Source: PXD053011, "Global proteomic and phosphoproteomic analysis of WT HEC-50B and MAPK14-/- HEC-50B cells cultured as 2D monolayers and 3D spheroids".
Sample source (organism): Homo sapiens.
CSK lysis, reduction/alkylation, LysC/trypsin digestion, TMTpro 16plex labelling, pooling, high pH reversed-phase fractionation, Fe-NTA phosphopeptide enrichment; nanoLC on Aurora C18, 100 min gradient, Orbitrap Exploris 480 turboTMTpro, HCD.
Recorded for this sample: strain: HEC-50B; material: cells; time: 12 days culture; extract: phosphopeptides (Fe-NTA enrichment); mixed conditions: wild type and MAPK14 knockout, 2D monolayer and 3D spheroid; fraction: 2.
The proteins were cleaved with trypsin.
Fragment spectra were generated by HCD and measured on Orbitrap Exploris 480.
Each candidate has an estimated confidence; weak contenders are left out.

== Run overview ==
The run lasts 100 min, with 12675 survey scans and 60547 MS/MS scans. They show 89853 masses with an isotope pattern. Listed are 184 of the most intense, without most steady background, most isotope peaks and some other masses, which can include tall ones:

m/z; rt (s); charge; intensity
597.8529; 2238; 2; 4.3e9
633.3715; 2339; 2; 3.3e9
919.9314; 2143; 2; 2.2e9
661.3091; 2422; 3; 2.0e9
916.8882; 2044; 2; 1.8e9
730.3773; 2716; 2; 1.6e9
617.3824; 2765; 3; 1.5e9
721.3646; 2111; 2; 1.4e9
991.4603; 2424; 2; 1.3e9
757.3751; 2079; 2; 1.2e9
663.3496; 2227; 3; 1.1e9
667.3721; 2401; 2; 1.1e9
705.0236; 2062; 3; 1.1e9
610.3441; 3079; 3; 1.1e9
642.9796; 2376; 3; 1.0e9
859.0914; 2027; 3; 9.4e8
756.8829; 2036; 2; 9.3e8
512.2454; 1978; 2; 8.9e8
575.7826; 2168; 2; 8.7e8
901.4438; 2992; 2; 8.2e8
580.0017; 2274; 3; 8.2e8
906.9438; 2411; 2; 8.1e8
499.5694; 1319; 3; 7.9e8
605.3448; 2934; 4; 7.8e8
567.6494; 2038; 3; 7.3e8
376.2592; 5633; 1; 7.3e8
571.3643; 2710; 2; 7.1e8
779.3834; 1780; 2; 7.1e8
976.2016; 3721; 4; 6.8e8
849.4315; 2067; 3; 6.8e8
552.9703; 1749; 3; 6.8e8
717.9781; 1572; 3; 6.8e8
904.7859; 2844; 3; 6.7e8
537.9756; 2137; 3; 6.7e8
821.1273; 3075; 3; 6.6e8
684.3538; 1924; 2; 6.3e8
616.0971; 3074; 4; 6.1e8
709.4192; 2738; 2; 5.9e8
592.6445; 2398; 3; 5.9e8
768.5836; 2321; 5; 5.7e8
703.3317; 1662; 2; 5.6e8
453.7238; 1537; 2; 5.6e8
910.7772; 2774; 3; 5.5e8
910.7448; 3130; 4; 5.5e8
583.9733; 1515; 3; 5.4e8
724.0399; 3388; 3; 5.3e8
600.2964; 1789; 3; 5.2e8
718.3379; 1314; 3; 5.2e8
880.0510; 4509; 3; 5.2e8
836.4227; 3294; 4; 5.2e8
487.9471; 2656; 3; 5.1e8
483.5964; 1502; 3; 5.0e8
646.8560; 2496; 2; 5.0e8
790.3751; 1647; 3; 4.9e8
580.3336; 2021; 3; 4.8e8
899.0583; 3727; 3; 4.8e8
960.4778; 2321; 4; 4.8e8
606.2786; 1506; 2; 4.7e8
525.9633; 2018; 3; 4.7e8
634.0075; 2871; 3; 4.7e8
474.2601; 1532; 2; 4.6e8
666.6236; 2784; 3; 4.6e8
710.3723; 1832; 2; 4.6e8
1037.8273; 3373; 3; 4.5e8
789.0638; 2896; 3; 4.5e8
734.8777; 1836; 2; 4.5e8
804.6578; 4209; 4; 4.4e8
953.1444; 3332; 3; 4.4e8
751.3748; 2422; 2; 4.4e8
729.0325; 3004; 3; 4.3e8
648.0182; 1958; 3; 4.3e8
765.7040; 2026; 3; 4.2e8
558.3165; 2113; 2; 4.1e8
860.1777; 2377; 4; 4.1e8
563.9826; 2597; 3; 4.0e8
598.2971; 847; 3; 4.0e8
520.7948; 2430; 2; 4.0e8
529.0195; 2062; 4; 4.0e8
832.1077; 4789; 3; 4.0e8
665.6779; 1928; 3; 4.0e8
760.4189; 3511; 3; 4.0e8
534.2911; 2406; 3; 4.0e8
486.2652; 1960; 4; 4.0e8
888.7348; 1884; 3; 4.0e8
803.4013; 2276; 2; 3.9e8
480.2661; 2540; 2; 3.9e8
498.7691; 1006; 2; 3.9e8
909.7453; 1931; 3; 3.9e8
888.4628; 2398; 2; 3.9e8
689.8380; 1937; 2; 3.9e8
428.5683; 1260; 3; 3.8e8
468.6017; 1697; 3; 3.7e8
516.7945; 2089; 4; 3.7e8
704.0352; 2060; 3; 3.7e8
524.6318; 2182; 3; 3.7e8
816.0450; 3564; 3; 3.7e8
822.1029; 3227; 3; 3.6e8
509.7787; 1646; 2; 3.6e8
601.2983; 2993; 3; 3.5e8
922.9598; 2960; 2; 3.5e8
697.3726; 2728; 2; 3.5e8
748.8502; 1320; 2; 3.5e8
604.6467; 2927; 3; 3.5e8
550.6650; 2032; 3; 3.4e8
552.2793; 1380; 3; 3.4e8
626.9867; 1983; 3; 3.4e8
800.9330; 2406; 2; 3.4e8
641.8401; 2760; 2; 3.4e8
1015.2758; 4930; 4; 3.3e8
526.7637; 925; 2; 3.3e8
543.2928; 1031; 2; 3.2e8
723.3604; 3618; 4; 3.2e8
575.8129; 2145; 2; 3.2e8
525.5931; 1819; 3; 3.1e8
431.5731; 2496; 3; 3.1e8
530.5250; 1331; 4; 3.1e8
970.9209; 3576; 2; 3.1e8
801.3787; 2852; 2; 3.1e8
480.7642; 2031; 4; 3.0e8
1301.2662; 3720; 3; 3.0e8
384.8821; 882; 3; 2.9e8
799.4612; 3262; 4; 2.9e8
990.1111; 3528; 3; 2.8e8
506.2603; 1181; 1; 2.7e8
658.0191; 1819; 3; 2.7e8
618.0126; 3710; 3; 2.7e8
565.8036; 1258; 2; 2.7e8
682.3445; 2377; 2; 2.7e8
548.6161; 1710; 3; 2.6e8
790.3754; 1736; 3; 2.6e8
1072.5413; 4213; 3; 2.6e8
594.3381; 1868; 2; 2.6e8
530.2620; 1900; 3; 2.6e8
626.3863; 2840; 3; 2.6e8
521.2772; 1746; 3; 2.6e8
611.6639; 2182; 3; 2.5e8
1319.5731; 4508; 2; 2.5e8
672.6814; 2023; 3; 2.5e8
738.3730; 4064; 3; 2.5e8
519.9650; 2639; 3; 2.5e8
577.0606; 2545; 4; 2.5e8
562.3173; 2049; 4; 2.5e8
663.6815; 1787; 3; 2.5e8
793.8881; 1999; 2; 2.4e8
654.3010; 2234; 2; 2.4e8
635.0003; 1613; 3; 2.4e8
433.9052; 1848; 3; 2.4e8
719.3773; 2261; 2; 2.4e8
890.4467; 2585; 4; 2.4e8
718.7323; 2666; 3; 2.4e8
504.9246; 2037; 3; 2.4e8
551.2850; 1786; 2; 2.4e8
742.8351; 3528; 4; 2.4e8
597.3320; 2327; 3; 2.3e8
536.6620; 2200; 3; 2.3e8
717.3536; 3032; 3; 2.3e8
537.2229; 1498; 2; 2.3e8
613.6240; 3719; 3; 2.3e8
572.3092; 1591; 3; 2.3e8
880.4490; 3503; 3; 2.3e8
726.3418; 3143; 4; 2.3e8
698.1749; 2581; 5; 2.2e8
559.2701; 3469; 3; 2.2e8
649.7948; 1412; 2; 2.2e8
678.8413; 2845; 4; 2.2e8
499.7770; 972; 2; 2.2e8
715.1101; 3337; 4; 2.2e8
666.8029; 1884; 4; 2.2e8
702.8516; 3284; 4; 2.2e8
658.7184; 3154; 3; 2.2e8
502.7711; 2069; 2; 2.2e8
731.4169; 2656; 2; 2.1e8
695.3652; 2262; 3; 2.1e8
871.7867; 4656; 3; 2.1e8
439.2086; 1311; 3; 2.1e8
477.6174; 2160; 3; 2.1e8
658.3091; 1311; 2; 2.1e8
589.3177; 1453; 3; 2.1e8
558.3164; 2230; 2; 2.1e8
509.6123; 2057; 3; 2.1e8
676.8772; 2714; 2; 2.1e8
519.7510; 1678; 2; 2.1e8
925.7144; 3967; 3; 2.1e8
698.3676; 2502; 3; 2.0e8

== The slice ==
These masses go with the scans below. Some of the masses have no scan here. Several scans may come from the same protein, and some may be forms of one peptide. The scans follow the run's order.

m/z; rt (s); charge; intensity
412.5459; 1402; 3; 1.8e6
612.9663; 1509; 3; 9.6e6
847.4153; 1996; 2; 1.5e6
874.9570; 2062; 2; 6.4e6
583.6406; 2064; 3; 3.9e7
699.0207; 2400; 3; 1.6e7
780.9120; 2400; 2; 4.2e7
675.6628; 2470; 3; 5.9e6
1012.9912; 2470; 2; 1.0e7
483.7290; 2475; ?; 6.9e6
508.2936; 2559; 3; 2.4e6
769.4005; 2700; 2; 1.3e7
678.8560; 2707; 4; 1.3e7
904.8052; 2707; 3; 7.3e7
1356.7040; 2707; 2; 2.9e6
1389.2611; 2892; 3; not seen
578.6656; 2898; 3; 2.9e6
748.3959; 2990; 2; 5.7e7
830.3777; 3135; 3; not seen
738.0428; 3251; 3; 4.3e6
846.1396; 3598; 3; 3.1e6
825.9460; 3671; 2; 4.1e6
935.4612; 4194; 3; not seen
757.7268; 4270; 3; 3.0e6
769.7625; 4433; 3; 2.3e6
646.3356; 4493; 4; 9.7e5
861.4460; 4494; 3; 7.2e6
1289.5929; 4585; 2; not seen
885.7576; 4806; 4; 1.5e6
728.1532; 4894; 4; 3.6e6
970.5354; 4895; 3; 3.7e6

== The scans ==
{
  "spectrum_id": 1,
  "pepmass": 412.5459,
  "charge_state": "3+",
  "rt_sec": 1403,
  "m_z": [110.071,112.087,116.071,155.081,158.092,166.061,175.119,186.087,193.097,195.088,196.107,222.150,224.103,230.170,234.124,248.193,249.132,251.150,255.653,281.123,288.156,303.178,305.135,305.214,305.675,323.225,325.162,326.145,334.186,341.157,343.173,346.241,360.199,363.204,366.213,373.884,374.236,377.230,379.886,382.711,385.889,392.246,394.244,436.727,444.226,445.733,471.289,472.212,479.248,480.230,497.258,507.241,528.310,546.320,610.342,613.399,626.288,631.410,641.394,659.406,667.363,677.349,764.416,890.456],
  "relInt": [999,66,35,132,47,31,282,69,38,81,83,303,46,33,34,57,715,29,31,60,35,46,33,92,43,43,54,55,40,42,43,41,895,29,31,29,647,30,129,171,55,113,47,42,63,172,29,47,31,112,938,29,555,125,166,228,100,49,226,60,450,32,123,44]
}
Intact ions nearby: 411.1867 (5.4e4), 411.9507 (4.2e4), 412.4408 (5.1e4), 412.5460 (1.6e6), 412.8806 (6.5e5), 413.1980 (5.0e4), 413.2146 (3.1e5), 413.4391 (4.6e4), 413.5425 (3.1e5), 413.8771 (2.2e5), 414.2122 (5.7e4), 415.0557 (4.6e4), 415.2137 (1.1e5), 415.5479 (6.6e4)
Fragment ions: y1 +R = 175.119, b8 = 890.456, y1-NH3 = 158.092, immonium R-NH3 = 112.087, tag ion = 305.214
Peptide: (+304.21)-GGWGGGGGGGGR
Estimated confidence: 30%
Source protein: Protein FAM98B (FAM98B, Q52LJ0), if the peptide is right

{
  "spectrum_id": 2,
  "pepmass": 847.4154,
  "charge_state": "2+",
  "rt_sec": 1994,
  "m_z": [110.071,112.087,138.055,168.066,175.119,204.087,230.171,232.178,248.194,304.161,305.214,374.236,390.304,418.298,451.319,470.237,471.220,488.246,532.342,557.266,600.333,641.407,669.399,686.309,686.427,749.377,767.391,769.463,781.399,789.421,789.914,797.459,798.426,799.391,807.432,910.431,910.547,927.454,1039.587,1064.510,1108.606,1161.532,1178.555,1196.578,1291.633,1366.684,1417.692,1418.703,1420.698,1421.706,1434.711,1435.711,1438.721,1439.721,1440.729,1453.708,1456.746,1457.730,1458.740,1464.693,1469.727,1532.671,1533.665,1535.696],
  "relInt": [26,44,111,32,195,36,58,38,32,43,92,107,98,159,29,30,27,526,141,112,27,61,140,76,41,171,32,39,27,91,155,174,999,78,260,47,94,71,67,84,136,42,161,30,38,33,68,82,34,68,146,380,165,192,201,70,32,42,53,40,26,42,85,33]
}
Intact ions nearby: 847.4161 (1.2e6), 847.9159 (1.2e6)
Fragment ions: y1 +R = 175.119, y2 +E = 304.161, y4 +PS = 488.246, b1 +(+304.21)-I = 418.298, b2 +N = 532.342, b3 +H = 669.399, b4 +Q = 797.459, b5 +I = 910.547, b6 +E = 1039.587, y4-H2O = 470.237, y4-NH3 = 471.220, y5-H3PO4 = 557.266, y6-H3PO4 = 686.309, y7-H3PO4 = 799.391, y8-H3PO4 = 927.454, y9-H3PO4 = 1064.510, y10-H3PO4 = 1178.555, b7-H3PO4 = 1108.606, a1 = 390.304, a3 = 641.407, a4 = 769.463, prec-H3PO4(2+) = 798.426, immonium H = 110.071, immonium R-NH3 = 112.087, tag ion = 305.214
Peptide: (+304.21)-INHQIES(+79.97)PSER
Estimated confidence: 99%
Source protein: LIM and calponin homology domains-containing protein 1 (LIMCH1, Q9UPQ0)

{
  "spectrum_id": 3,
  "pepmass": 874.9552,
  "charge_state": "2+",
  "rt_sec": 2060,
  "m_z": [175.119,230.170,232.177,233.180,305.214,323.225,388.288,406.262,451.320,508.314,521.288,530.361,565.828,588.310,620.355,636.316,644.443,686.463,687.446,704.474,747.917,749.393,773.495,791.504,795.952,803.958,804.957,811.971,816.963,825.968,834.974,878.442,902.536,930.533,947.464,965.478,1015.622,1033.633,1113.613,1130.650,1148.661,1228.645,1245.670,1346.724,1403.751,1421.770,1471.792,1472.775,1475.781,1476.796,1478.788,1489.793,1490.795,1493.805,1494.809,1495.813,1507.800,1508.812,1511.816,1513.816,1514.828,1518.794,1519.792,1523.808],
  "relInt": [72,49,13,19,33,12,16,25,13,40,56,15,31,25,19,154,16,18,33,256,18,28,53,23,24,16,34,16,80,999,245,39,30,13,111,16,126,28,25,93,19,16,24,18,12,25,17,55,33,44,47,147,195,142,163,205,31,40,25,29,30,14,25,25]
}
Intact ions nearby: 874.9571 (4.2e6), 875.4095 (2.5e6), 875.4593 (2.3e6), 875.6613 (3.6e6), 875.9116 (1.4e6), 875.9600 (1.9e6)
Fragment ions: y1 +R = 175.119, y3 +PK(+304.21) = 704.474, b1 +(+304.21)-T = 406.262, b2 +D = 521.288, b3 +D = 636.316, b4 +I = 749.393, b5 +E = 878.442, y3-H2O = 686.463, y3-NH3 = 687.446, y4-H3PO4 = 773.495, y5-H3PO4 = 902.536, y6-H3PO4 = 1015.622, y6-H3PO4(2+) = 508.314, y7-H3PO4 = 1130.650, y7-H3PO4(2+) = 565.828, y8-H3PO4 = 1245.670, b6-H3PO4 = 947.464, prec-H3PO4(2+) = 825.968, PK(+304.21) internal = 530.361, tag ion = 305.214
Peptide: (+304.21)-TDDIES(+79.97)PK(+304.21)R
Estimated confidence: 99%
Source protein: LIM and calponin homology domains-containing protein 1 (LIMCH1, Q9UPQ0)

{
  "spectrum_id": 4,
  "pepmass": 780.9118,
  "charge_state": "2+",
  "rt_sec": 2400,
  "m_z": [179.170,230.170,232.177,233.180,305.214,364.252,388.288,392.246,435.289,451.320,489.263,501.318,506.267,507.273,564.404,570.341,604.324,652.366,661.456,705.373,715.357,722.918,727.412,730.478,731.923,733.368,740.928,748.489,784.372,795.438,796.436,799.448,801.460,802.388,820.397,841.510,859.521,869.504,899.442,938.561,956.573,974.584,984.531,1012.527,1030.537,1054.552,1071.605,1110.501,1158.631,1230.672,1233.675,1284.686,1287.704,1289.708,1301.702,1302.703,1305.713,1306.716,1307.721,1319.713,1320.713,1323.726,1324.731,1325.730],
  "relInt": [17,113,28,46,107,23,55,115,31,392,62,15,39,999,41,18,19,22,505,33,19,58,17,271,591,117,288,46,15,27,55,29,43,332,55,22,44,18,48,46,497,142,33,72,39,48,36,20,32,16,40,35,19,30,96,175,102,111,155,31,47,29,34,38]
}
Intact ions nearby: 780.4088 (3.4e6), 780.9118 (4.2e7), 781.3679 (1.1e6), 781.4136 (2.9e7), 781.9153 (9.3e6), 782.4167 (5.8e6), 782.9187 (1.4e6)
Fragment ions: y1 +K(+304.21) = 451.320, y2 +I = 564.404, y3 +P = 661.456, y6 +PES(+79.97) = 1054.552, b1 +(+304.21)-S = 392.246, b2 +D = 507.273, b3 +P = 604.324, b4 +E = 733.368, b7 +S(+79.97)PI = 1110.501, y4-H3PO4 = 730.478, y5-H3PO4 = 859.521, y6-H3PO4 = 956.573, y7-H3PO4 = 1071.605, b2-H2O = 489.263, b4-H2O = 715.357, b5-H3PO4 = 802.388, b6-H3PO4 = 899.442, b7-H3PO4 = 1012.527, a1 = 364.252, a4 = 705.373, prec-H3PO4(2+) = 731.923, tag ion = 305.214
Peptide: (+304.21)-SDPES(+79.97)PIK(+304.21)
Estimated confidence: 99%
Source protein: EH domain-binding protein 1 (EHBP1, Q8NDI1)

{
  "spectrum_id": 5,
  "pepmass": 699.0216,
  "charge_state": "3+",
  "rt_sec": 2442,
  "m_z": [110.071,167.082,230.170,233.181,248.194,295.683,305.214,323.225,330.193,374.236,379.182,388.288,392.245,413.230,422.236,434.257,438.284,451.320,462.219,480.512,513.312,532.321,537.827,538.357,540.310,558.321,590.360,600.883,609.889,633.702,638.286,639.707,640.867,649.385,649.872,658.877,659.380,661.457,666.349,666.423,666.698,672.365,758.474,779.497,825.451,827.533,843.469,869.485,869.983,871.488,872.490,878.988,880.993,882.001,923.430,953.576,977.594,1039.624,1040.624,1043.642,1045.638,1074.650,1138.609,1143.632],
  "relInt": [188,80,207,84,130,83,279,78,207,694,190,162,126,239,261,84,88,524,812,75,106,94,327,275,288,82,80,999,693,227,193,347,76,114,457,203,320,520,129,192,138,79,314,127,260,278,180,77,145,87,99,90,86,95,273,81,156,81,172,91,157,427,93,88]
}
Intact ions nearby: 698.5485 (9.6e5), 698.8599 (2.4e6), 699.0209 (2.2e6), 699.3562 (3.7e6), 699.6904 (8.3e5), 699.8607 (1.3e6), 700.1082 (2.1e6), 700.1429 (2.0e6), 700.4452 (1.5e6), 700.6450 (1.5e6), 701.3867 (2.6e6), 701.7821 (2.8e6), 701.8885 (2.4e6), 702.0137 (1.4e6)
Fragment ions: y1 +K(+304.21) = 451.320, y2 +S = 538.357, y4 +IQ = 779.497, y6 +PT = 977.594, y7 +P = 1074.650, y7(2+) = 537.827, b1 +(+304.21)-E = 434.257, b2 +R = 590.360, b2(2+) = 295.683, b3(2+) +S(+79.97) = 379.182, y3-NH3 = 649.385, b3-H3PO4 = 659.380, b3-H3PO4(2+) = 330.193, b5-H3PO4 = 923.430, b5-H3PO4(2+) = 462.219, tag ion = 305.214
Peptide: (+304.21)-ERS(+79.97)PS(+79.97)PPTIQSK(+304.21)
Estimated confidence: 99%
Source protein: Genetic suppressor element 1 (GSE1, Q14687)

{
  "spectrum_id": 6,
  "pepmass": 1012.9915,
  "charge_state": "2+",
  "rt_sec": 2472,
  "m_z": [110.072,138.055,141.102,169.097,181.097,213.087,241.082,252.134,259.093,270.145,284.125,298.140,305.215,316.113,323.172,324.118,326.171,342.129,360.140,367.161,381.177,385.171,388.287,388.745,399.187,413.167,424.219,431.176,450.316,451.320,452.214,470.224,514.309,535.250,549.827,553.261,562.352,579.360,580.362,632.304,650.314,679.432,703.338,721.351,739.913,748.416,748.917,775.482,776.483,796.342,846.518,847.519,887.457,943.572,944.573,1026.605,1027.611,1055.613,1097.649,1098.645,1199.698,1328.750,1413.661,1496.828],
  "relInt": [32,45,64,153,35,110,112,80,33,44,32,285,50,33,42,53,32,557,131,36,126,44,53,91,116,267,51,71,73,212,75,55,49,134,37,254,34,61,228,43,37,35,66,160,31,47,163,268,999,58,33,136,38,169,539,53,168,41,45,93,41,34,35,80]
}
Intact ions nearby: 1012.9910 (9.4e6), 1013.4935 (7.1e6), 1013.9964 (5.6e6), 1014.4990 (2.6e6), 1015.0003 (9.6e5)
Fragment ions: y1 +K(+304.21) = 451.320, y2 +E = 580.362, y3 +V = 679.432, y4 +P = 776.483, y5 +A = 847.519, y6 +P = 944.573, b2 +(+42.01)-SE = 259.093, b3 +T = 360.140, b4 +A = 431.176, y2-H2O = 562.352, y7-H3PO4 = 1027.611, y8-H3PO4 = 1098.645, y8-H3PO4(2+) = 549.827, y9-H3PO4 = 1199.698, y12-H3PO4 = 1496.828, y12-H3PO4(2+) = 748.917, b2-H2O = 241.082, b3-H2O = 342.129, b4-H2O = 413.167, AP-CO internal = 141.102, AP internal = 169.097, TAP-H2O internal = 252.134, TAP internal = 270.145, PAE internal = 298.140, PVE internal = 326.171, ETAP internal = 399.187, PAETA internal = 470.224, tag ion = 305.215
Peptide: (+42.01)-SETAPAETAT(+79.97)PAPVEK(+304.21)
Estimated confidence: 99%
Source protein: Histone H1.5 (H1-5, P16401)

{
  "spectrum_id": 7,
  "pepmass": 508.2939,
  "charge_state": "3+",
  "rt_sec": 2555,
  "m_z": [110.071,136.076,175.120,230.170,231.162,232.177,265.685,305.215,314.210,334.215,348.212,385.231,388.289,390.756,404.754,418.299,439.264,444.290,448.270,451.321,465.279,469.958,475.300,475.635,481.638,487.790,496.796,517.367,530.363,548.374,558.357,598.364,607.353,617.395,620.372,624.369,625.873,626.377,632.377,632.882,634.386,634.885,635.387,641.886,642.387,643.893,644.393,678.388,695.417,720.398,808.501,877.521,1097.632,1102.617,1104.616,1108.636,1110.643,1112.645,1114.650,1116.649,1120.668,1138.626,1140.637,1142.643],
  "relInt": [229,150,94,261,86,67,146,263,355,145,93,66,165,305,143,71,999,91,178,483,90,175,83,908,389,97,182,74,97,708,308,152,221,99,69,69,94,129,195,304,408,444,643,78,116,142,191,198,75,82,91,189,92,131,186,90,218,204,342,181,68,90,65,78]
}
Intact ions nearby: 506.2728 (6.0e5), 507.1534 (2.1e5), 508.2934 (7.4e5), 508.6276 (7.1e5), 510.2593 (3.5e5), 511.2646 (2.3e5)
Fragment ions: y1 +K(+304.21) = 451.321, y2 +P = 548.374, b1(2+) +(+304.21)-R = 231.162, b3 +YA = 695.417, b3(2+) = 348.212, b4 +L = 808.501, b4(2+) = 404.754, y2-H2O = 530.363, y3-H3PO4 = 617.395, b2-NH3 = 607.353, b3-NH3 = 678.388, b5-H3PO4 = 877.521, b5-H3PO4(2+) = 439.264, b6-H3PO4(2+) = 487.790, prec-H3PO4(3+) = 475.635, immonium Y = 136.076, tag ion = 305.215
Peptide: (+304.21)-RYALS(+79.97)PK(+304.21)
Estimated confidence: 99%
Source protein: Protein FAM98B (FAM98B, Q52LJ0)

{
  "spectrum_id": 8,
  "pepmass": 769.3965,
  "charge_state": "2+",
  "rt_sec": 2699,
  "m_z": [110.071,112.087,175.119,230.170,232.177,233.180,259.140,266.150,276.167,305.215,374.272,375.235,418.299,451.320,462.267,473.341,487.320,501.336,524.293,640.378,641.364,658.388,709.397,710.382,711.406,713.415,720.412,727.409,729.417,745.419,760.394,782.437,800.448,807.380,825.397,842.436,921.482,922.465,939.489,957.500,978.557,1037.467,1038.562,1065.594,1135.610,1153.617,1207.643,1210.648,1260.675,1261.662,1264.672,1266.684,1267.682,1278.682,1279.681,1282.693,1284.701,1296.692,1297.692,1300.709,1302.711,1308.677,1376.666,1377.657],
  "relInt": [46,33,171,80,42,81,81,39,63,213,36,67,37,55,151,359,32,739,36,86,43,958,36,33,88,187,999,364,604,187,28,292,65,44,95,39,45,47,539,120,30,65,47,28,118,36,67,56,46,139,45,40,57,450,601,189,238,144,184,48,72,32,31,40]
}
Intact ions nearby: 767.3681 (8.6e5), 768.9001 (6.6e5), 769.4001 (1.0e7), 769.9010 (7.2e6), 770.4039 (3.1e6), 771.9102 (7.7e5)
Fragment ions: y1 +R = 175.119, y2 +T = 276.167, y3 +V = 375.235, y4 +S = 462.267, y6 +PV = 658.388, y9 +PDS(+79.97) = 1037.467, b2 +(+304.21)-PV = 501.336, b4 +PD = 713.415, y2-NH3 = 259.140, y6-H2O = 640.378, y6-NH3 = 641.364, y7-H3PO4 = 727.409, y7-H2O = 807.380, y8-H3PO4 = 842.436, y9-H3PO4 = 939.489, y10-H3PO4 = 1038.562, b5-H3PO4 = 782.437, b7-H3PO4 = 978.557, b8-H3PO4 = 1065.594, a1 = 374.272, a2 = 473.341, prec-H3PO4(2+) = 720.412, prec-H2O(2+) = 760.394, immonium R-NH3 = 112.087, tag ion = 305.215
Peptide: (+304.21)-PVPDS(+79.97)PVSVTR
Estimated confidence: 90%
Source protein: Solute carrier family 26 member 6 (SLC26A6, Q9BXS9)

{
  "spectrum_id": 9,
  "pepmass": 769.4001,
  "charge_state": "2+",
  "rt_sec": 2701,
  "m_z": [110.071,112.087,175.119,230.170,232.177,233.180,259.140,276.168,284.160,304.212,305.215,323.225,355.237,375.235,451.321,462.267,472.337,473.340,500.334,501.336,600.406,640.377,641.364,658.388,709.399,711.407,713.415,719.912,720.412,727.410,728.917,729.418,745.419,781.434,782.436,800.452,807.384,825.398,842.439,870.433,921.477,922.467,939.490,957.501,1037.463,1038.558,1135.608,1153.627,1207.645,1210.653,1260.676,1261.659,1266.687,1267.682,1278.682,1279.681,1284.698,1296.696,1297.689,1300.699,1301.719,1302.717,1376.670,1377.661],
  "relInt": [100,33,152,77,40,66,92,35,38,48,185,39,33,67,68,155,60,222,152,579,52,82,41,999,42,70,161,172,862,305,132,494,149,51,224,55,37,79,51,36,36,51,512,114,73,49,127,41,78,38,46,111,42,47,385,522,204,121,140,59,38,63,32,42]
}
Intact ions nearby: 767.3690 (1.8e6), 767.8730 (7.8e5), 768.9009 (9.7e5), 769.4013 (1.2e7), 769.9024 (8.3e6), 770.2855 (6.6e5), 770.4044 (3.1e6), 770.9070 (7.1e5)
The same precursor as scan 8 and at about the same time. Shared peaks include that scan's b2, b4, y1, y2, y3, y4, y6 and y9.
Fragment ions: y1 +R = 175.119, y2 +T = 276.168, y3 +V = 375.235, y4 +S = 462.267, y6 +PV = 658.388, y9 +PDS(+79.97) = 1037.463, b2 +(+304.21)-PV = 501.336, b4 +PD = 713.415, y2-NH3 = 259.140, y6-H2O = 640.377, y6-NH3 = 641.364, y7-H3PO4 = 727.410, y8-H3PO4 = 842.439, y9-H3PO4 = 939.490, y10-H3PO4 = 1038.558, b5-H3PO4 = 782.436, a2 = 473.340, prec-H3PO4(2+) = 720.412, PVS internal = 284.160, immonium R-NH3 = 112.087, tag ion = 305.215
Peptide: (+304.21)-PVPDS(+79.97)PVSVTR
Estimated confidence: 99%
Source protein: Solute carrier family 26 member 6 (SLC26A6, Q9BXS9)

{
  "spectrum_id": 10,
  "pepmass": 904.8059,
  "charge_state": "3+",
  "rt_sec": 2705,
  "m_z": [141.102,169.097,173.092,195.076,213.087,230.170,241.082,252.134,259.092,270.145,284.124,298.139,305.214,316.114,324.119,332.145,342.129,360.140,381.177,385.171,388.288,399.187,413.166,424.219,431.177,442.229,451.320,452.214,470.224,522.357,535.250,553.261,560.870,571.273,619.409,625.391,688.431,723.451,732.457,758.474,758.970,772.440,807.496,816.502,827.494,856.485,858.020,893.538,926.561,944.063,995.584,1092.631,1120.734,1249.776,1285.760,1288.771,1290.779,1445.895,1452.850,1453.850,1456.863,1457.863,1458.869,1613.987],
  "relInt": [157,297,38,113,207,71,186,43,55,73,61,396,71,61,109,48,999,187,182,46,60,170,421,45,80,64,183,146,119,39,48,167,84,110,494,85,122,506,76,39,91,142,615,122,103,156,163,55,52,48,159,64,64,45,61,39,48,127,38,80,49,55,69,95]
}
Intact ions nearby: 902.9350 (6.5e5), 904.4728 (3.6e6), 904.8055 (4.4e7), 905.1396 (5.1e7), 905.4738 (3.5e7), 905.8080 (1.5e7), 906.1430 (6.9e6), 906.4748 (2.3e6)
Compared with scan 6, the neutral mass is about 687.43 Da heavier. Recurring here: that scan's b2, b3, b4 and y1.
Fragment ions: y1 +K(+304.21) = 451.320, y2 +A = 522.357, y3 +P = 619.409, y8(2+) = 772.440, y10(2+) +PA = 856.485, b2 +(+42.01)-SE = 259.092, b3 +T = 360.140, b4 +A = 431.177, y4-H3PO4 = 688.431, y5-H3PO4 = 1120.734, y5-H3PO4(2+) = 560.870, y6-H3PO4 = 1249.776, y6-H3PO4(2+) = 625.391, y8-H3PO4 = 1445.895, y8-H3PO4(2+) = 723.451, y9-H3PO4(2+) = 758.970, y10-H3PO4 = 1613.987, y10-H3PO4(2+) = 807.496, y11-H3PO4(2+) = 858.020, y12-H3PO4(2+) = 893.538, y13-H3PO4(2+) = 944.063, y16-H3PO4(2+) = 1092.631, b2-H2O = 241.082, b3-H2O = 342.129, b4-H2O = 413.166, a3 = 332.145, AP-CO internal = 141.102, AP internal = 169.097, TA internal = 173.092, TAP-H2O internal = 252.134, TAP internal = 270.145, PAE internal = 298.139, ETAP internal = 399.187, PAETA internal = 470.224, PAETAT internal = 571.273, PVEK(+304.21) internal = 758.474, PAPVEK(+304.21) internal = 926.561, tag ion = 305.214
Peptide: (+42.01)-SETAPAETATPAPVEK(+304.21)S(+79.97)PAK(+304.21)
Estimated confidence: 99%
Source protein: Histone H1.5 (H1-5, P16401)

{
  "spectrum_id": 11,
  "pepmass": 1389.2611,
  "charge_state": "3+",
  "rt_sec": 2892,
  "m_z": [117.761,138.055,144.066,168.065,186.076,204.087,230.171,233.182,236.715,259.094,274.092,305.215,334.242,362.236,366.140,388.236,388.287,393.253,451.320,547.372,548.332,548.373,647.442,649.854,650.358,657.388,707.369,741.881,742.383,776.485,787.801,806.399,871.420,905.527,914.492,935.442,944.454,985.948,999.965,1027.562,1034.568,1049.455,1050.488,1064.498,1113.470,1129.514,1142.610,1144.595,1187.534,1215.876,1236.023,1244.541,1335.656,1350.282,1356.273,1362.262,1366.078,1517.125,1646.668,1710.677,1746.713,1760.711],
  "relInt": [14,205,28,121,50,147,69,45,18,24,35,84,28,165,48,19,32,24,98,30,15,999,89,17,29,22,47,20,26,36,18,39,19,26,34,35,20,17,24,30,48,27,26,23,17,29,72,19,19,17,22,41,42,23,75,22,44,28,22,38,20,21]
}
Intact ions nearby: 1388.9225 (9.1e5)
Fragment ions: y1 +K(+304.21) = 451.320, y2 +P = 548.373, y3 +V = 647.442, y4 +E = 776.485, y5 +E = 905.527, y6 +E = 1034.568, y9 +GED = 1335.656, b1 +(+304.21)-G = 362.236, b4 +PPT = 657.388, b6 +QE = 914.492, b7 +L = 1027.562, b8 +D = 1142.610, b9(2+) +R = 649.854, b10(2+) +D = 707.369, b16(2+) = 1113.470, b11-H3PO4(2+) = 741.881, b12-H3PO4(2+) = 806.399, b14-H3PO4(2+) = 935.442, b15-H3PO4(2+) = 999.965, b16-H3PO4(2+) = 1064.498, b21-H3PO4(2+) = 1366.078, a1 = 334.242, EE internal = 259.094, tag ion = 305.215, b9(2+) iso1 = 650.358, b11-H3PO4(2+) iso1 = 742.383
Peptide: (+304.21)-GPPTQELDRDS(+79.97)EEEEEEDDEDGEDEEEVPK(+304.21) at M+2
Estimated confidence: 99%
Source protein: Genetic suppressor element 1 (GSE1, Q14687)

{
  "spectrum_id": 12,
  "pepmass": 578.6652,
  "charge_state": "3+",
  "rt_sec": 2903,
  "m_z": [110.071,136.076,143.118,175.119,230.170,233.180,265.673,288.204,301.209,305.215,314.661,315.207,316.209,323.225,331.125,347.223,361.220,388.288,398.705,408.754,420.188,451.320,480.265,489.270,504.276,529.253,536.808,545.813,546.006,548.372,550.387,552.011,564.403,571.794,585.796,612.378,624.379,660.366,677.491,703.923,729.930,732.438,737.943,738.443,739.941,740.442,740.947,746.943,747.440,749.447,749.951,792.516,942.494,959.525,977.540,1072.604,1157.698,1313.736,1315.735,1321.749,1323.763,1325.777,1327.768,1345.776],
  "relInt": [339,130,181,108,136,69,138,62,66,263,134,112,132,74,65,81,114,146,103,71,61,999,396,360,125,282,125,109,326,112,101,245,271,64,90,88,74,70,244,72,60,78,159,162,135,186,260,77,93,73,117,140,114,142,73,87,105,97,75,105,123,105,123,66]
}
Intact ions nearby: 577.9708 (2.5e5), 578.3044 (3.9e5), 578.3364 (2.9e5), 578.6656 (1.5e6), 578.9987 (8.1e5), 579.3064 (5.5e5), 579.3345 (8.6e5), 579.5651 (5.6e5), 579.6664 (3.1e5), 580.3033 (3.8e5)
Fragment ions: y1 +K(+304.21) = 451.320, y2 +I = 564.403, y3 +L = 677.491, y4 +D = 792.516, b2(2+) +(+304.21)-RS(+79.97) = 314.661, b6(2+) = 529.253, b7(2+) +L = 585.796, b2-H3PO4(2+) = 265.673, b3-H3PO4(2+) = 315.207, b4-H2O(2+) = 398.705, b6-H3PO4 = 959.525, b6-H3PO4(2+) = 480.265, b7-H3PO4 = 1072.604, b7-H3PO4(2+) = 536.808, prec-H3PO4(3+) = 546.006, SQD internal = 331.125, tag ion = 305.215
Peptide: (+304.21)-RS(+79.97)VSQDLIK(+304.21)
Estimated confidence: 99%
Source protein: LIM and calponin homology domains-containing protein 1 (LIMCH1, Q9UPQ0)

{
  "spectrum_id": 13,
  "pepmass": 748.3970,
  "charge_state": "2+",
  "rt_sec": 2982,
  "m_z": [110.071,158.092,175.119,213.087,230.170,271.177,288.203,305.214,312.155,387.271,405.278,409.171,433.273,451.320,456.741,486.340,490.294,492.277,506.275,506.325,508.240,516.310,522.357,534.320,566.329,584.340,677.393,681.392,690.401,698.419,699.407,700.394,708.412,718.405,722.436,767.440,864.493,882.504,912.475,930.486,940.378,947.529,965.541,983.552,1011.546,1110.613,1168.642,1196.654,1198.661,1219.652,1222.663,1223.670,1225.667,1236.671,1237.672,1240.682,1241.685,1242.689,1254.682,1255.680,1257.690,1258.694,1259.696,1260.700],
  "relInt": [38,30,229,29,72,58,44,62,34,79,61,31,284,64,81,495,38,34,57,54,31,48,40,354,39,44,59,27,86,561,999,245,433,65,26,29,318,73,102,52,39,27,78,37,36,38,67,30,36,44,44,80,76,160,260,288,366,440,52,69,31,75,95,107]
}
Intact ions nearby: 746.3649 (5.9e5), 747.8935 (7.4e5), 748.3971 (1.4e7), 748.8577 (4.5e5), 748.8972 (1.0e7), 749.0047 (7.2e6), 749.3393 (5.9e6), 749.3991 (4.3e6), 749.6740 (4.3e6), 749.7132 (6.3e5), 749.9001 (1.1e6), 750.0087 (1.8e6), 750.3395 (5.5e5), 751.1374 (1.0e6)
Fragment ions: y1 +R = 175.119, y2 +L = 288.203, y3 +V = 387.271, y4 +V = 486.340, y6 +PD = 698.419, b1 +(+304.21)-Q = 433.273, b2 +T = 534.320, y1-NH3 = 158.092, y2-NH3 = 271.177, y5-NH3 = 584.340, y6-NH3 = 681.392, y7-H3PO4 = 767.440, y8-H3PO4 = 864.493, y9-H3PO4 = 965.541, b2-H2O = 516.310, b4-H3PO4 = 700.394, b6-H3PO4 = 912.475, b7-H3PO4 = 1011.546, b8-H3PO4 = 1110.613, a1 = 405.278, a2 = 506.325, prec-H3PO4(2+) = 699.407, PD internal = 213.087, PDV internal = 312.155, tag ion = 305.214
Peptide: (+304.21)-QTPS(+79.97)PDVVLR
Estimated confidence: 98%
Source protein: LIM and calponin homology domains-containing protein 1 (LIMCH1, Q9UPQ0)

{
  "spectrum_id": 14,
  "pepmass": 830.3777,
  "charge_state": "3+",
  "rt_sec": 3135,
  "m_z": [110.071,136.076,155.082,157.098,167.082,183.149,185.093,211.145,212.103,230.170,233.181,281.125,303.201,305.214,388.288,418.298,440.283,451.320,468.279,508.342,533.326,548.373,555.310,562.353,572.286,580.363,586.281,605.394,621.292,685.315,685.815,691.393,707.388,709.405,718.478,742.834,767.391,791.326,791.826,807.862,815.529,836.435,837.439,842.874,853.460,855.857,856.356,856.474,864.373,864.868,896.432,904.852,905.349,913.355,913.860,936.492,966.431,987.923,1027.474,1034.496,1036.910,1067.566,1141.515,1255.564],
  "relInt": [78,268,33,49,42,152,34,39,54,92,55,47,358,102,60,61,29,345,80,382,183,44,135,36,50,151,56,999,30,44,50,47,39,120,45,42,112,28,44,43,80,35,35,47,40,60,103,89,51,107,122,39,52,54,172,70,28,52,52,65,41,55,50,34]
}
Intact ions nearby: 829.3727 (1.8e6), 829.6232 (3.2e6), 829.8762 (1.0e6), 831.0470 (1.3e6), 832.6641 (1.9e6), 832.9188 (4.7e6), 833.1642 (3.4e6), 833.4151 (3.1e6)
Fragment ions: y1 +K(+304.21) = 451.320, y2 +E = 580.363, y3 +E = 709.405, y4 +F = 856.474, y6 +PN = 1067.566, b1 +(+304.21)-Y = 468.279, b2 +S = 555.310, b4 +PD = 767.391, b5 +E = 896.432, b6 +M = 1027.474, b7 +N = 1141.515, b8 +N = 1255.564, y2-H2O = 562.353, y3-H2O = 691.393, a1 = 440.283, immonium Y = 136.076, tag ion = 305.214
Peptide: (+304.21)-YSPDEMNNS(+79.97)PNFEEK(+304.21)
Estimated confidence: 99%
Source protein: Genetic suppressor element 1 (GSE1, Q14687)

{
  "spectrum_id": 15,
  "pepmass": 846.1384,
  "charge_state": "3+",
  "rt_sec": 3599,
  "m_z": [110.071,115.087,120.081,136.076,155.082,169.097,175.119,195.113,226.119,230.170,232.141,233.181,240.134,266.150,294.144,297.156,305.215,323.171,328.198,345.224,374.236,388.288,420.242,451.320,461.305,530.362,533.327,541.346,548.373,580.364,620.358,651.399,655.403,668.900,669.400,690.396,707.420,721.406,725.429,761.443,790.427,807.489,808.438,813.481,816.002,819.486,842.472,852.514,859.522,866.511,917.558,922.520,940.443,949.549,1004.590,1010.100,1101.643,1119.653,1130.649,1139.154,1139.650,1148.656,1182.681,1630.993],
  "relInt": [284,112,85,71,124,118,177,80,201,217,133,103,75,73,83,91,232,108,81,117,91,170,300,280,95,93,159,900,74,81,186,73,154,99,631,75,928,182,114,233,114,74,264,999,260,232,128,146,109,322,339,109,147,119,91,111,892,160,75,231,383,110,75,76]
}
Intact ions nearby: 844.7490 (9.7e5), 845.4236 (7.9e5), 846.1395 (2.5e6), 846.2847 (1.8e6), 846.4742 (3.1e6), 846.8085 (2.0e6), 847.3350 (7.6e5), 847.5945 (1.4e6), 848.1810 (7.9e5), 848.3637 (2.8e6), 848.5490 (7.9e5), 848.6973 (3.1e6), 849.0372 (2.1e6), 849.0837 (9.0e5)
Fragment ions: y1 +R = 175.119, y2 +G = 232.141, y3 +L = 345.224, y5 +PV = 541.346, b1 +(+304.21)-D = 420.242, b2 +L = 533.327, b3 +S = 620.358, b4 +T = 721.406, b5 +S = 808.438, b7(2+) +PK(+304.21) = 669.400, b9(2+) +PS = 761.443, b11(2+) +PI = 866.511, y3-NH3 = 328.198, y7-H3PO4 = 707.420, y9-H3PO4 = 917.558, y10-H3PO4 = 1004.590, y11-H3PO4 = 1101.643, y13-H3PO4 = 1630.993, y13-H3PO4(2+) = 816.002, y14-H3PO4(2+) = 859.522, y17-H3PO4(2+) = 1010.100, b5-H2O = 790.427, b13-H3PO4(2+) = 949.549, prec-H3PO4(3+) = 813.481, PK(+304.21) internal = 530.362, tag ion = 305.215
Peptide: (+304.21)-DLSTSPK(+304.21)PSPIPS(+79.97)PVLGR
Estimated confidence: 99%
Source protein: EH domain-binding protein 1 (EHBP1, Q8NDI1)

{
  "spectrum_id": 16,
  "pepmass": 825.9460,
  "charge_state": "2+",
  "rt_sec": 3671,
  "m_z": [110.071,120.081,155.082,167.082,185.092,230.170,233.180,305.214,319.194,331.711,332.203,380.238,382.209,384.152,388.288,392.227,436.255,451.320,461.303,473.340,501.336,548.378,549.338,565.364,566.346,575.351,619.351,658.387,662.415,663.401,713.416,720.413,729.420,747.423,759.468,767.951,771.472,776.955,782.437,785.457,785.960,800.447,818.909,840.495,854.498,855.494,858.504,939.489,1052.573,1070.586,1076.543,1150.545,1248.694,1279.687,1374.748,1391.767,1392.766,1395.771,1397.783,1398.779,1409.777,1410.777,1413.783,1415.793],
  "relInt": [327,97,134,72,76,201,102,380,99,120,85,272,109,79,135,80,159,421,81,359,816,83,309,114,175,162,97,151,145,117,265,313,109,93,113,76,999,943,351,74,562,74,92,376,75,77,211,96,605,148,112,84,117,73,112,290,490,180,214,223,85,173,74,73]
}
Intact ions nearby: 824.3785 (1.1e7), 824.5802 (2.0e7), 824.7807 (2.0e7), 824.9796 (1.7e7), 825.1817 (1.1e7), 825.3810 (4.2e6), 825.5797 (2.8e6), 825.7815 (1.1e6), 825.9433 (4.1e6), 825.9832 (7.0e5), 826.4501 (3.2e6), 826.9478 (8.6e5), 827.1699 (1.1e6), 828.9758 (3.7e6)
Compared with scan 9, this peptide measures about 113.09 Da heavier. Recurring here: scan 9's b2 and b4. Shifted by that mass: that scan's y4 to 575.351 (y5 here), y6 to 771.472 (y7 here), y9 to 1150.545 (y10 here).
Fragment ions: y5 = 575.351, y7 +PV = 771.472, y10 +PDS(+79.97) = 1150.545, b2 +(+304.21)-PV = 501.336, b4 +PD = 713.416, b7 +S(+79.97)PV = 1076.543, y8-H3PO4 = 840.495, y10-H3PO4 = 1052.573, b5-H3PO4 = 782.437, a2 = 473.340, prec-H3PO4(2+) = 776.955, tag ion = 305.214
Peptide: (+304.21)-PVPDS(+79.97)PVSVTRL
Estimated confidence: 50%
Source protein: Solute carrier family 26 member 6 (SLC26A6, Q9BXS9), if the peptide is right

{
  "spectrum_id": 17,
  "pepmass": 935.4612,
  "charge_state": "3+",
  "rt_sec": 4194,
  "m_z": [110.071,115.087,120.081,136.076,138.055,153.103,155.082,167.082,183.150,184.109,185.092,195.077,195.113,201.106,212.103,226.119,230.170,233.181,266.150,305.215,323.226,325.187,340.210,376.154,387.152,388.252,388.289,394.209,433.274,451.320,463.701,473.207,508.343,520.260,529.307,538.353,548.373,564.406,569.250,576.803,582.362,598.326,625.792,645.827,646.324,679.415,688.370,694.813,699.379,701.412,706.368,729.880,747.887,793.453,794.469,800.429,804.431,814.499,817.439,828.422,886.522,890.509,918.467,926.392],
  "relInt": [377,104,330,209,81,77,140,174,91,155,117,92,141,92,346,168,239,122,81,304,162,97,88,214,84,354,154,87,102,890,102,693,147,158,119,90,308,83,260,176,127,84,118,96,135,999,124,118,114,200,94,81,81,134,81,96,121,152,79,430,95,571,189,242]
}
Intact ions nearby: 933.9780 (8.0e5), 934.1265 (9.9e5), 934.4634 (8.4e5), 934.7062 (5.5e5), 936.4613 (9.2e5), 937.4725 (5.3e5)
Fragment ions: y1 +K(+304.21) = 451.320, y2 +M = 582.362, y3 +P = 679.415, y3(2+) = 340.210, y4 +N = 793.453, y5 +P = 890.509, b2 +(+304.21)-SH = 529.307, b5 +S(+79.97)TE = 926.392, b5(2+) = 463.701, b7(2+) +PN = 569.250, b8(2+) +L = 625.792, b3-H3PO4 = 598.326, b4-H3PO4 = 699.379, b5-H3PO4 = 828.422, b7-H3PO4(2+) = 520.260, b8-H3PO4(2+) = 576.803, PN-CO internal = 184.109, PN internal = 212.103, PNL internal = 325.187, PNLSSF internal = 646.324, immonium H = 110.071, immonium F = 120.081, tag ion = 305.215
Peptide: (+304.21)-SHS(+79.97)TEPNLSSFLNDPNPMK(+304.21) at M+1
Estimated confidence: 85%
Not ruled out: (+304.21)-SHST(+79.97)EPNLSSFLNDPNPMK(+304.21) at M+1 [10%]
Same sequence; the site is what is uncertain.
Source protein: LIM and calponin homology domains-containing protein 1 (LIMCH1, Q9UPQ0)

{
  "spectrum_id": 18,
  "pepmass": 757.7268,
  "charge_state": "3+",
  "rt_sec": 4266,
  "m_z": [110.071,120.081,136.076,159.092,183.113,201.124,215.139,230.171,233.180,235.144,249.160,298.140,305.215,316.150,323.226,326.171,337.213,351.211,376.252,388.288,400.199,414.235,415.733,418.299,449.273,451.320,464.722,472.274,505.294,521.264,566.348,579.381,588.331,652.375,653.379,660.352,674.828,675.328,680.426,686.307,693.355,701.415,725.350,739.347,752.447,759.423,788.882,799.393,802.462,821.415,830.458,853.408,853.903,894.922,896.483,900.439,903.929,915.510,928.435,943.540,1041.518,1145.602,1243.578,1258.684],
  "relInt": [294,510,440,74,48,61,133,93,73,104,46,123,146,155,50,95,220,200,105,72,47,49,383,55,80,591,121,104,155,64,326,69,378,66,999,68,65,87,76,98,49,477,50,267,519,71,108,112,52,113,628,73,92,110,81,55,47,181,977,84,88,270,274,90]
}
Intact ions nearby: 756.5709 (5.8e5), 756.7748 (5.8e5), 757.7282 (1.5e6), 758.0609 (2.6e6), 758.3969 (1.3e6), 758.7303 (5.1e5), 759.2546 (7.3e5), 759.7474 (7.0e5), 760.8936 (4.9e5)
Fragment ions: y1 +K(+304.21) = 451.320, y2 +D = 566.348, y3 +S = 653.379, y4 +V = 752.447, y5 +Y = 915.510, b1 +(+304.21)-A = 376.252, b2 +E = 505.294, b3 +T(+79.97) = 686.307, b4 +L = 799.393, b5 +E = 928.435, b6 +L = 1041.518, b8 +SD = 1243.578, b3-H3PO4 = 588.331, b4-H3PO4 = 701.415, b5-H3PO4 = 830.458, b6-H3PO4 = 943.540, b8-H3PO4 = 1145.602, b9-H3PO4 = 1258.684, a5 = 900.439, LS-H2O internal = 183.113, LS internal = 201.124, LSD-H2O internal = 298.140, LSD internal = 316.150, immonium Y = 136.076, tag ion = 305.215
Peptide: (+304.21)-AET(+79.97)LELSDLYVSDK(+304.21)
Estimated confidence: 99%
Source protein: EH domain-binding protein 1 (EHBP1, Q8NDI1)

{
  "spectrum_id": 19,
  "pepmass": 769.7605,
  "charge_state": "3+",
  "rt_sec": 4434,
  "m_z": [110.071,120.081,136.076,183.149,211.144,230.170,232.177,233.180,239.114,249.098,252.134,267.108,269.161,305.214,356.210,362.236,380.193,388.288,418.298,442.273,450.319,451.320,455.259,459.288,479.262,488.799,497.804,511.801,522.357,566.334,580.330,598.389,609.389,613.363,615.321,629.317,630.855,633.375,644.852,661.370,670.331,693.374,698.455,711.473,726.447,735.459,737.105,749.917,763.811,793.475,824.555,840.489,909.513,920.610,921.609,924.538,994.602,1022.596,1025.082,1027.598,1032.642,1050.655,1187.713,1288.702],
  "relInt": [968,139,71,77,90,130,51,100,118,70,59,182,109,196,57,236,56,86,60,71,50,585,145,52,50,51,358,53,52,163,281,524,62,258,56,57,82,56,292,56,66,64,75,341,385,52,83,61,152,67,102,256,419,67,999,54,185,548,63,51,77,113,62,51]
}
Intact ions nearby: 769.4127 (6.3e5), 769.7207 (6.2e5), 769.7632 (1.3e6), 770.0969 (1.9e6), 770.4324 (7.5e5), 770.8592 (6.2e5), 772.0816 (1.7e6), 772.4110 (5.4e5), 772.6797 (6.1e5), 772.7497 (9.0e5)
Fragment ions: y1 +K(+304.21) = 451.320, y2 +F = 598.389, y3 +L = 711.473, y4 +L = 824.555, y5 +P = 921.609, y6 +E = 1050.655, y7 +H = 1187.713, b1 +(+304.21)-G = 362.236, b2 +P = 459.288, b4 +PG = 613.363, b5 +L = 726.447, b6 +N = 840.489, b9(2+) +S(+79.97)IH = 629.317, y6-H2O = 1032.642, y14-H3PO4(2+) = 924.538, b7-H3PO4 = 909.513, b8-H3PO4 = 1022.596, b9-H3PO4(2+) = 580.330, b10-H3PO4 = 1288.702, b10-H3PO4(2+) = 644.852, b11-H3PO4(2+) = 693.374, b12-H3PO4(2+) = 749.917, a5 = 698.455, prec-H3PO4(3+) = 737.105, PL-CO internal = 183.149, PL internal = 211.144, HE-CO internal = 239.114, HE-H2O internal = 249.098, PPG internal = 252.134, HE internal = 267.108, IHE internal = 380.193, PPGLN internal = 479.262, immonium H = 110.071, immonium F = 120.081, tag ion = 305.214
Peptide: (+304.21)-GPPGLNS(+79.97)IHEPLLFK(+304.21)
Estimated confidence: 99%
Source protein: Leucine-rich repeat-containing protein 4B (LRRC4B, Q9NT99)

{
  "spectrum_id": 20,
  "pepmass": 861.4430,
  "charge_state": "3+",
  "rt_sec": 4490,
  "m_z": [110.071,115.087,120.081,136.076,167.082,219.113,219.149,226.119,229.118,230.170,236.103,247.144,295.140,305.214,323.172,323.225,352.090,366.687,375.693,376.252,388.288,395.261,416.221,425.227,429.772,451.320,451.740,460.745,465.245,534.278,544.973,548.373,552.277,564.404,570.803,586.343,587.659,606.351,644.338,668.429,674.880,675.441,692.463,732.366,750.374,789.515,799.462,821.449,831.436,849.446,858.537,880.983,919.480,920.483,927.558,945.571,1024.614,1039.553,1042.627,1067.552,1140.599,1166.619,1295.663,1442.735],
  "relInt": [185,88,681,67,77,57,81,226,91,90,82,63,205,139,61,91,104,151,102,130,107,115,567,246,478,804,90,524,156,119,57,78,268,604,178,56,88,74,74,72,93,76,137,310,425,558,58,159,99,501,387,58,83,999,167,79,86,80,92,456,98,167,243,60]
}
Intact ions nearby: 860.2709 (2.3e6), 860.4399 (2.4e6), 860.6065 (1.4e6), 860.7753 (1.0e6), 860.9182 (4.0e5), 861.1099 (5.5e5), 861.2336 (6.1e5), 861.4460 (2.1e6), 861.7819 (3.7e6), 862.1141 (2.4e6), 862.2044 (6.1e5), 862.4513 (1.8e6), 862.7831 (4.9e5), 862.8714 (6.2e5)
Fragment ions: y1 +K(+304.21) = 451.320, y2 +L = 564.404, y3 +Q = 692.463, y4 +P = 789.515, y4(2+) = 395.261, y7 +PSS(+79.97) = 1140.599, y7(2+) = 570.803, y8(2+) +F = 644.338, b1 +(+304.21)-C(+57.02) = 465.245, b2 +S = 552.277, b4 +PT = 750.374, b5 +V = 849.446, b6 +A = 920.483, b7 +F = 1067.552, b8 +V = 1166.619, b9 +E = 1295.663, b10 +F = 1442.735, y3-NH3 = 675.441, y5-H3PO4 = 858.537, y5-H3PO4(2+) = 429.772, y6-H3PO4 = 945.571, y7-H3PO4 = 1042.627, b4-H2O = 732.366, b5-H2O = 831.436, a5 = 821.449, a7 = 1039.553, AF internal = 219.113, FV-CO internal = 219.149, PQ internal = 226.119, VE internal = 229.118, FV internal = 247.144, PSS(+79.97) internal = 352.090, immonium F = 120.081, tag ion = 305.214
Peptide: (+304.21)-C(+57.02)SPTVAFVEFPSS(+79.97)PQLK(+304.21)
Estimated confidence: 95%
Source protein: LIM and calponin homology domains-containing protein 1 (LIMCH1, Q9UPQ0)

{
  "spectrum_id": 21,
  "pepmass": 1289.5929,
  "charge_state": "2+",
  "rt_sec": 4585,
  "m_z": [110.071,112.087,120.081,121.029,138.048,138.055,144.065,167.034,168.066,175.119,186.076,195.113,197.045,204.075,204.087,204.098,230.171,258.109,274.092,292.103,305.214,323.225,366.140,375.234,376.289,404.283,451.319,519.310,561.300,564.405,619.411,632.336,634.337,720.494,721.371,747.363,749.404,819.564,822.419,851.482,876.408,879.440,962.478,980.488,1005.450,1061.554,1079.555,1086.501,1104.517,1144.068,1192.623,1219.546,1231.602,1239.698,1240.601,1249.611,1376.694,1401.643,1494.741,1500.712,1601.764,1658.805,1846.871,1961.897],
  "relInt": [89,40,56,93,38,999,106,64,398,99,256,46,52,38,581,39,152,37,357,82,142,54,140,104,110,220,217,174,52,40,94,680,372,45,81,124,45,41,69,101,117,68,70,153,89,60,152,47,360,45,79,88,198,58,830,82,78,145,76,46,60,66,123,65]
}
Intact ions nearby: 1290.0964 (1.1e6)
Fragment ions: y1 +R = 175.119, y3 +LS = 375.234, y5 +GE = 561.300, y6 +A = 632.336, y7 +D = 747.363, y8 +E = 876.408, y9 +E = 1005.450, y10 +V = 1104.517, y11 +D = 1219.546, b1 +(+304.21)-V = 404.283, b2 +D = 519.310, b3 +D = 634.337, b4 +S = 721.371, b5 +T = 822.419, b6 +G = 879.440, b7 +T = 980.488, b8 +V = 1079.555, y10-H2O = 1086.501, y13-H3PO4 = 1401.643, y14-H3PO4 = 1500.712, y15-H3PO4 = 1601.764, y18-H3PO4 = 1846.871, y19-H3PO4 = 1961.897, b7-H2O = 962.478, b8-H2O = 1061.554, b11-H3PO4 = 1376.694, a1 = 376.289, prec-H3PO4(2+) = 1240.601, AGE internal = 258.109, immonium R-NH3 = 112.087, tag ion = 305.214
Peptide: (+304.21)-VDDSTGTVIS(+79.97)DVEEDAGELSR
Estimated confidence: 99%
Source protein: Afadin- and alpha-actinin-binding protein (SSX2IP, Q9Y2D8)

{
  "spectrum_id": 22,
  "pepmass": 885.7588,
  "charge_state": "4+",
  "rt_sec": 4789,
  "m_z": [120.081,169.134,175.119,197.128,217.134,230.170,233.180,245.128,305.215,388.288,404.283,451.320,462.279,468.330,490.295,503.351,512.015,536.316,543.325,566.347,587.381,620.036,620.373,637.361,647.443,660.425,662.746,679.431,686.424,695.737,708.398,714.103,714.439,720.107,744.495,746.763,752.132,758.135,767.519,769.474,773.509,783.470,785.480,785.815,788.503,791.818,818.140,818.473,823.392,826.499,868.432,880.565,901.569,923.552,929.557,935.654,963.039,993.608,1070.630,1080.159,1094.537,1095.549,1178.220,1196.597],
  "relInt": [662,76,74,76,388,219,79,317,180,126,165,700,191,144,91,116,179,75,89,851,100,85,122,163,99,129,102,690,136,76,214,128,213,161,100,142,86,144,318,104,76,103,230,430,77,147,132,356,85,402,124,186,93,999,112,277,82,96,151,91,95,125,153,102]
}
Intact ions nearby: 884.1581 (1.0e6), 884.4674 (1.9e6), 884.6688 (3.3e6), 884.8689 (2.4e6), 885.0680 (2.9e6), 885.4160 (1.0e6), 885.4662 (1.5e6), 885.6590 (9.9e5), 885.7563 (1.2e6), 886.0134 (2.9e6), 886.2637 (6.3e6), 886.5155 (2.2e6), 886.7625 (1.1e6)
Fragment ions: y1 +K(+304.21) = 451.320, y2 +D = 566.347, y3 +L = 679.431, y4 +F = 826.499, y5 +P = 923.552, y5(2+) = 462.279, y6 +F = 1070.630, b1 +(+304.21)-V = 404.283, b2 +V = 503.351, b3 +K(+304.21) = 935.654, b3(2+) = 468.330, b8(2+) = 929.557, b8(3+) = 620.036, b6-H3PO4(2+) = 767.519, b8-H3PO4(2+) = 880.565, b10-H3PO4(2+) = 993.608, FP-CO internal = 217.134, FP internal = 245.128, immonium F = 120.081, tag ion = 305.215, b8(3+) iso1 = 620.373
Peptide: (+304.21)-VVK(+304.21)PK(+304.21)S(+79.97)PEPEATLTFPFLDK(+304.21)
Estimated confidence: 99%
Source protein: LIM and calponin homology domains-containing protein 1 (LIMCH1, Q9UPQ0)

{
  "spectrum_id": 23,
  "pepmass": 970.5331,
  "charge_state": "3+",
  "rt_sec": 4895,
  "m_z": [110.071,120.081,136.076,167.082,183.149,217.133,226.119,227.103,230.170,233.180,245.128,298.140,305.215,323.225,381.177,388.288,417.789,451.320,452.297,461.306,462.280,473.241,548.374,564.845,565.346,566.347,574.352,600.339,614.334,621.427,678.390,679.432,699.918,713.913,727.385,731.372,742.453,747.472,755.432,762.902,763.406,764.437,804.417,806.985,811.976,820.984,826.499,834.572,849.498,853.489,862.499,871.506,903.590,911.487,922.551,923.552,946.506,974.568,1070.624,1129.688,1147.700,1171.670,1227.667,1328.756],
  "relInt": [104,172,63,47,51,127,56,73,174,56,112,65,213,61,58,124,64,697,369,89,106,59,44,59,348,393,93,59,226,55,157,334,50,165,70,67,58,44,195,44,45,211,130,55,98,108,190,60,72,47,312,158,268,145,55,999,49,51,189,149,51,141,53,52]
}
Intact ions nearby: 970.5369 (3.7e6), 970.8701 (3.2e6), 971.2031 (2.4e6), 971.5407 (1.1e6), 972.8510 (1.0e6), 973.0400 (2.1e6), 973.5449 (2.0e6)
Relative to scan 22, the neutral mass is about 630.43 Da lighter. The peaks in common include that scan's y1, y2, y3, y4, y5, y5(2+) and y6. Moved by the same mass, divided by the ion's charge: scan 22's b8(2+) to 614.334 (b5(2+) here).
Fragment ions: y1 +K(+304.21) = 451.320, y2 +D = 566.347, y3 +L = 679.432, y4 +F = 826.499, y5 +P = 923.552, y5(2+) = 462.280, y6 +F = 1070.624, y7 +T = 1171.670, b2 +(+304.21)-PK(+304.21) = 834.572, b2(2+) = 417.789, b5 +S(+79.97)PE = 1227.667, b5(2+) = 614.334, b7(2+) +PE = 727.385, b8(2+) +A = 762.902, y14-NH3(2+) = 946.506, b3-H3PO4 = 903.590, b3-H3PO4(2+) = 452.297, b5-H3PO4 = 1129.688, b5-H3PO4(2+) = 565.346, b7-H3PO4(2+) = 678.390, b8-H3PO4(2+) = 713.913, b9-H3PO4(2+) = 764.437, b9-H2O(2+) = 804.417, b10-H3PO4(2+) = 820.984, b11-H3PO4(2+) = 871.506, b11-H2O(2+) = 911.487, FP-CO internal = 217.133, PE internal = 227.103, FP internal = 245.128, PEA internal = 298.140, PFLD internal = 473.241, immonium F = 120.081, tag ion = 305.215, b8(2+) iso1 = 763.406
Peptide: (+304.21)-PK(+304.21)S(+79.97)PEPEATLTFPFLDK(+304.21)
Estimated confidence: 99%
Source protein: LIM and calponin homology domains-containing protein 1 (LIMCH1, Q9UPQ0)

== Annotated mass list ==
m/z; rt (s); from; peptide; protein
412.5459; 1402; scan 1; (+304.21)-GGWGGGGGGGGR (only a guess); FAM98B, if the peptide is right
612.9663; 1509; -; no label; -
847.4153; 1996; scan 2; (+304.21)-INHQIES(+79.97)PSER; LIMCH1
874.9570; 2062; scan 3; (+304.21)-TDDIES(+79.97)PK(+304.21)R; LIMCH1
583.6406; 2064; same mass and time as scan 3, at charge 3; (+304.21)-TDDIES(+79.97)PK(+304.21)R; LIMCH1
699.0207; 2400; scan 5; (+304.21)-ERS(+79.97)PS(+79.97)PPTIQSK(+304.21); GSE1
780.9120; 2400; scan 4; (+304.21)-SDPES(+79.97)PIK(+304.21); EHBP1
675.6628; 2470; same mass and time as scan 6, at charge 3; (+42.01)-SETAPAETAT(+79.97)PAPVEK(+304.21); H1-5
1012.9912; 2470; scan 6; (+42.01)-SETAPAETAT(+79.97)PAPVEK(+304.21); H1-5
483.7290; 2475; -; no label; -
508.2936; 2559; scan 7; (+304.21)-RYALS(+79.97)PK(+304.21); FAM98B
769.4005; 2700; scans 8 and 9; (+304.21)-PVPDS(+79.97)PVSVTR; SLC26A6
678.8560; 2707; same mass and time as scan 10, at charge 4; (+42.01)-SETAPAETATPAPVEK(+304.21)S(+79.97)PAK(+304.21); H1-5
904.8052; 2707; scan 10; (+42.01)-SETAPAETATPAPVEK(+304.21)S(+79.97)PAK(+304.21); H1-5
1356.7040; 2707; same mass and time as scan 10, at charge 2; (+42.01)-SETAPAETATPAPVEK(+304.21)S(+79.97)PAK(+304.21); H1-5
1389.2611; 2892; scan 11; (+304.21)-GPPTQELDRDS(+79.97)EEEEEEDDEDGEDEEEVPK(+304.21) at M+2; GSE1
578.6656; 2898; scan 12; (+304.21)-RS(+79.97)VSQDLIK(+304.21); LIMCH1
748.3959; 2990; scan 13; (+304.21)-QTPS(+79.97)PDVVLR; LIMCH1
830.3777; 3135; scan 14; (+304.21)-YSPDEMNNS(+79.97)PNFEEK(+304.21); GSE1
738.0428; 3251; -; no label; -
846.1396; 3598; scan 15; (+304.21)-DLSTSPK(+304.21)PSPIPS(+79.97)PVLGR; EHBP1
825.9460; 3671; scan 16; (+304.21)-PVPDS(+79.97)PVSVTRL (uncertain); SLC26A6, if the peptide is right
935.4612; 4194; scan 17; (+304.21)-SHS(+79.97)TEPNLSSFLNDPNPMK(+304.21) at M+1 (site uncertain); LIMCH1
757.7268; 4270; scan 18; (+304.21)-AET(+79.97)LELSDLYVSDK(+304.21); EHBP1
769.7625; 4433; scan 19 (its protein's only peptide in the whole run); (+304.21)-GPPGLNS(+79.97)IHEPLLFK(+304.21); LRRC4B (rests on one peptide)
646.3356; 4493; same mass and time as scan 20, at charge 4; (+304.21)-C(+57.02)SPTVAFVEFPSS(+79.97)PQLK(+304.21); LIMCH1
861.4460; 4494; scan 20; (+304.21)-C(+57.02)SPTVAFVEFPSS(+79.97)PQLK(+304.21); LIMCH1
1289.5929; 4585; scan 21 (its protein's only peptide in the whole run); (+304.21)-VDDSTGTVIS(+79.97)DVEEDAGELSR; SSX2IP (rests on one peptide)
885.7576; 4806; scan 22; (+304.21)-VVK(+304.21)PK(+304.21)S(+79.97)PEPEATLTFPFLDK(+304.21); LIMCH1
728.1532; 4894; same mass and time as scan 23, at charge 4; (+304.21)-PK(+304.21)S(+79.97)PEPEATLTFPFLDK(+304.21); LIMCH1
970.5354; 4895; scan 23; (+304.21)-PK(+304.21)S(+79.97)PEPEATLTFPFLDK(+304.21); LIMCH1

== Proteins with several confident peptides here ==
- Scans 2, 3, 12, 13, 17, 20, 22 and 23: 8 peptides of LIM and calponin homology domains-containing protein 1 (LIMCH1, Q9UPQ0). These scans cover residues 164-172, 214-223, 376-384, 469-487, 669-685, 713-732 and 967-977 of its 1083 residues.
- Scans 4, 15 and 18: 3 peptides of EH domain-binding protein 1 (EHBP1, Q8NDI1). These scans cover residues 424-441, 692-705 and 747-754 of its 1231 residues.
- Scans 5, 11 and 14: 3 peptides of Genetic suppressor element 1 (GSE1, Q14687). These scans cover residues 824-835, 849-863 and 1091-1120 of its 1217 residues.
- Scans 6 and 10: 2 peptides of Histone H1.5 (H1-5, P16401). These scans cover residues 2-21 of its 226 residues.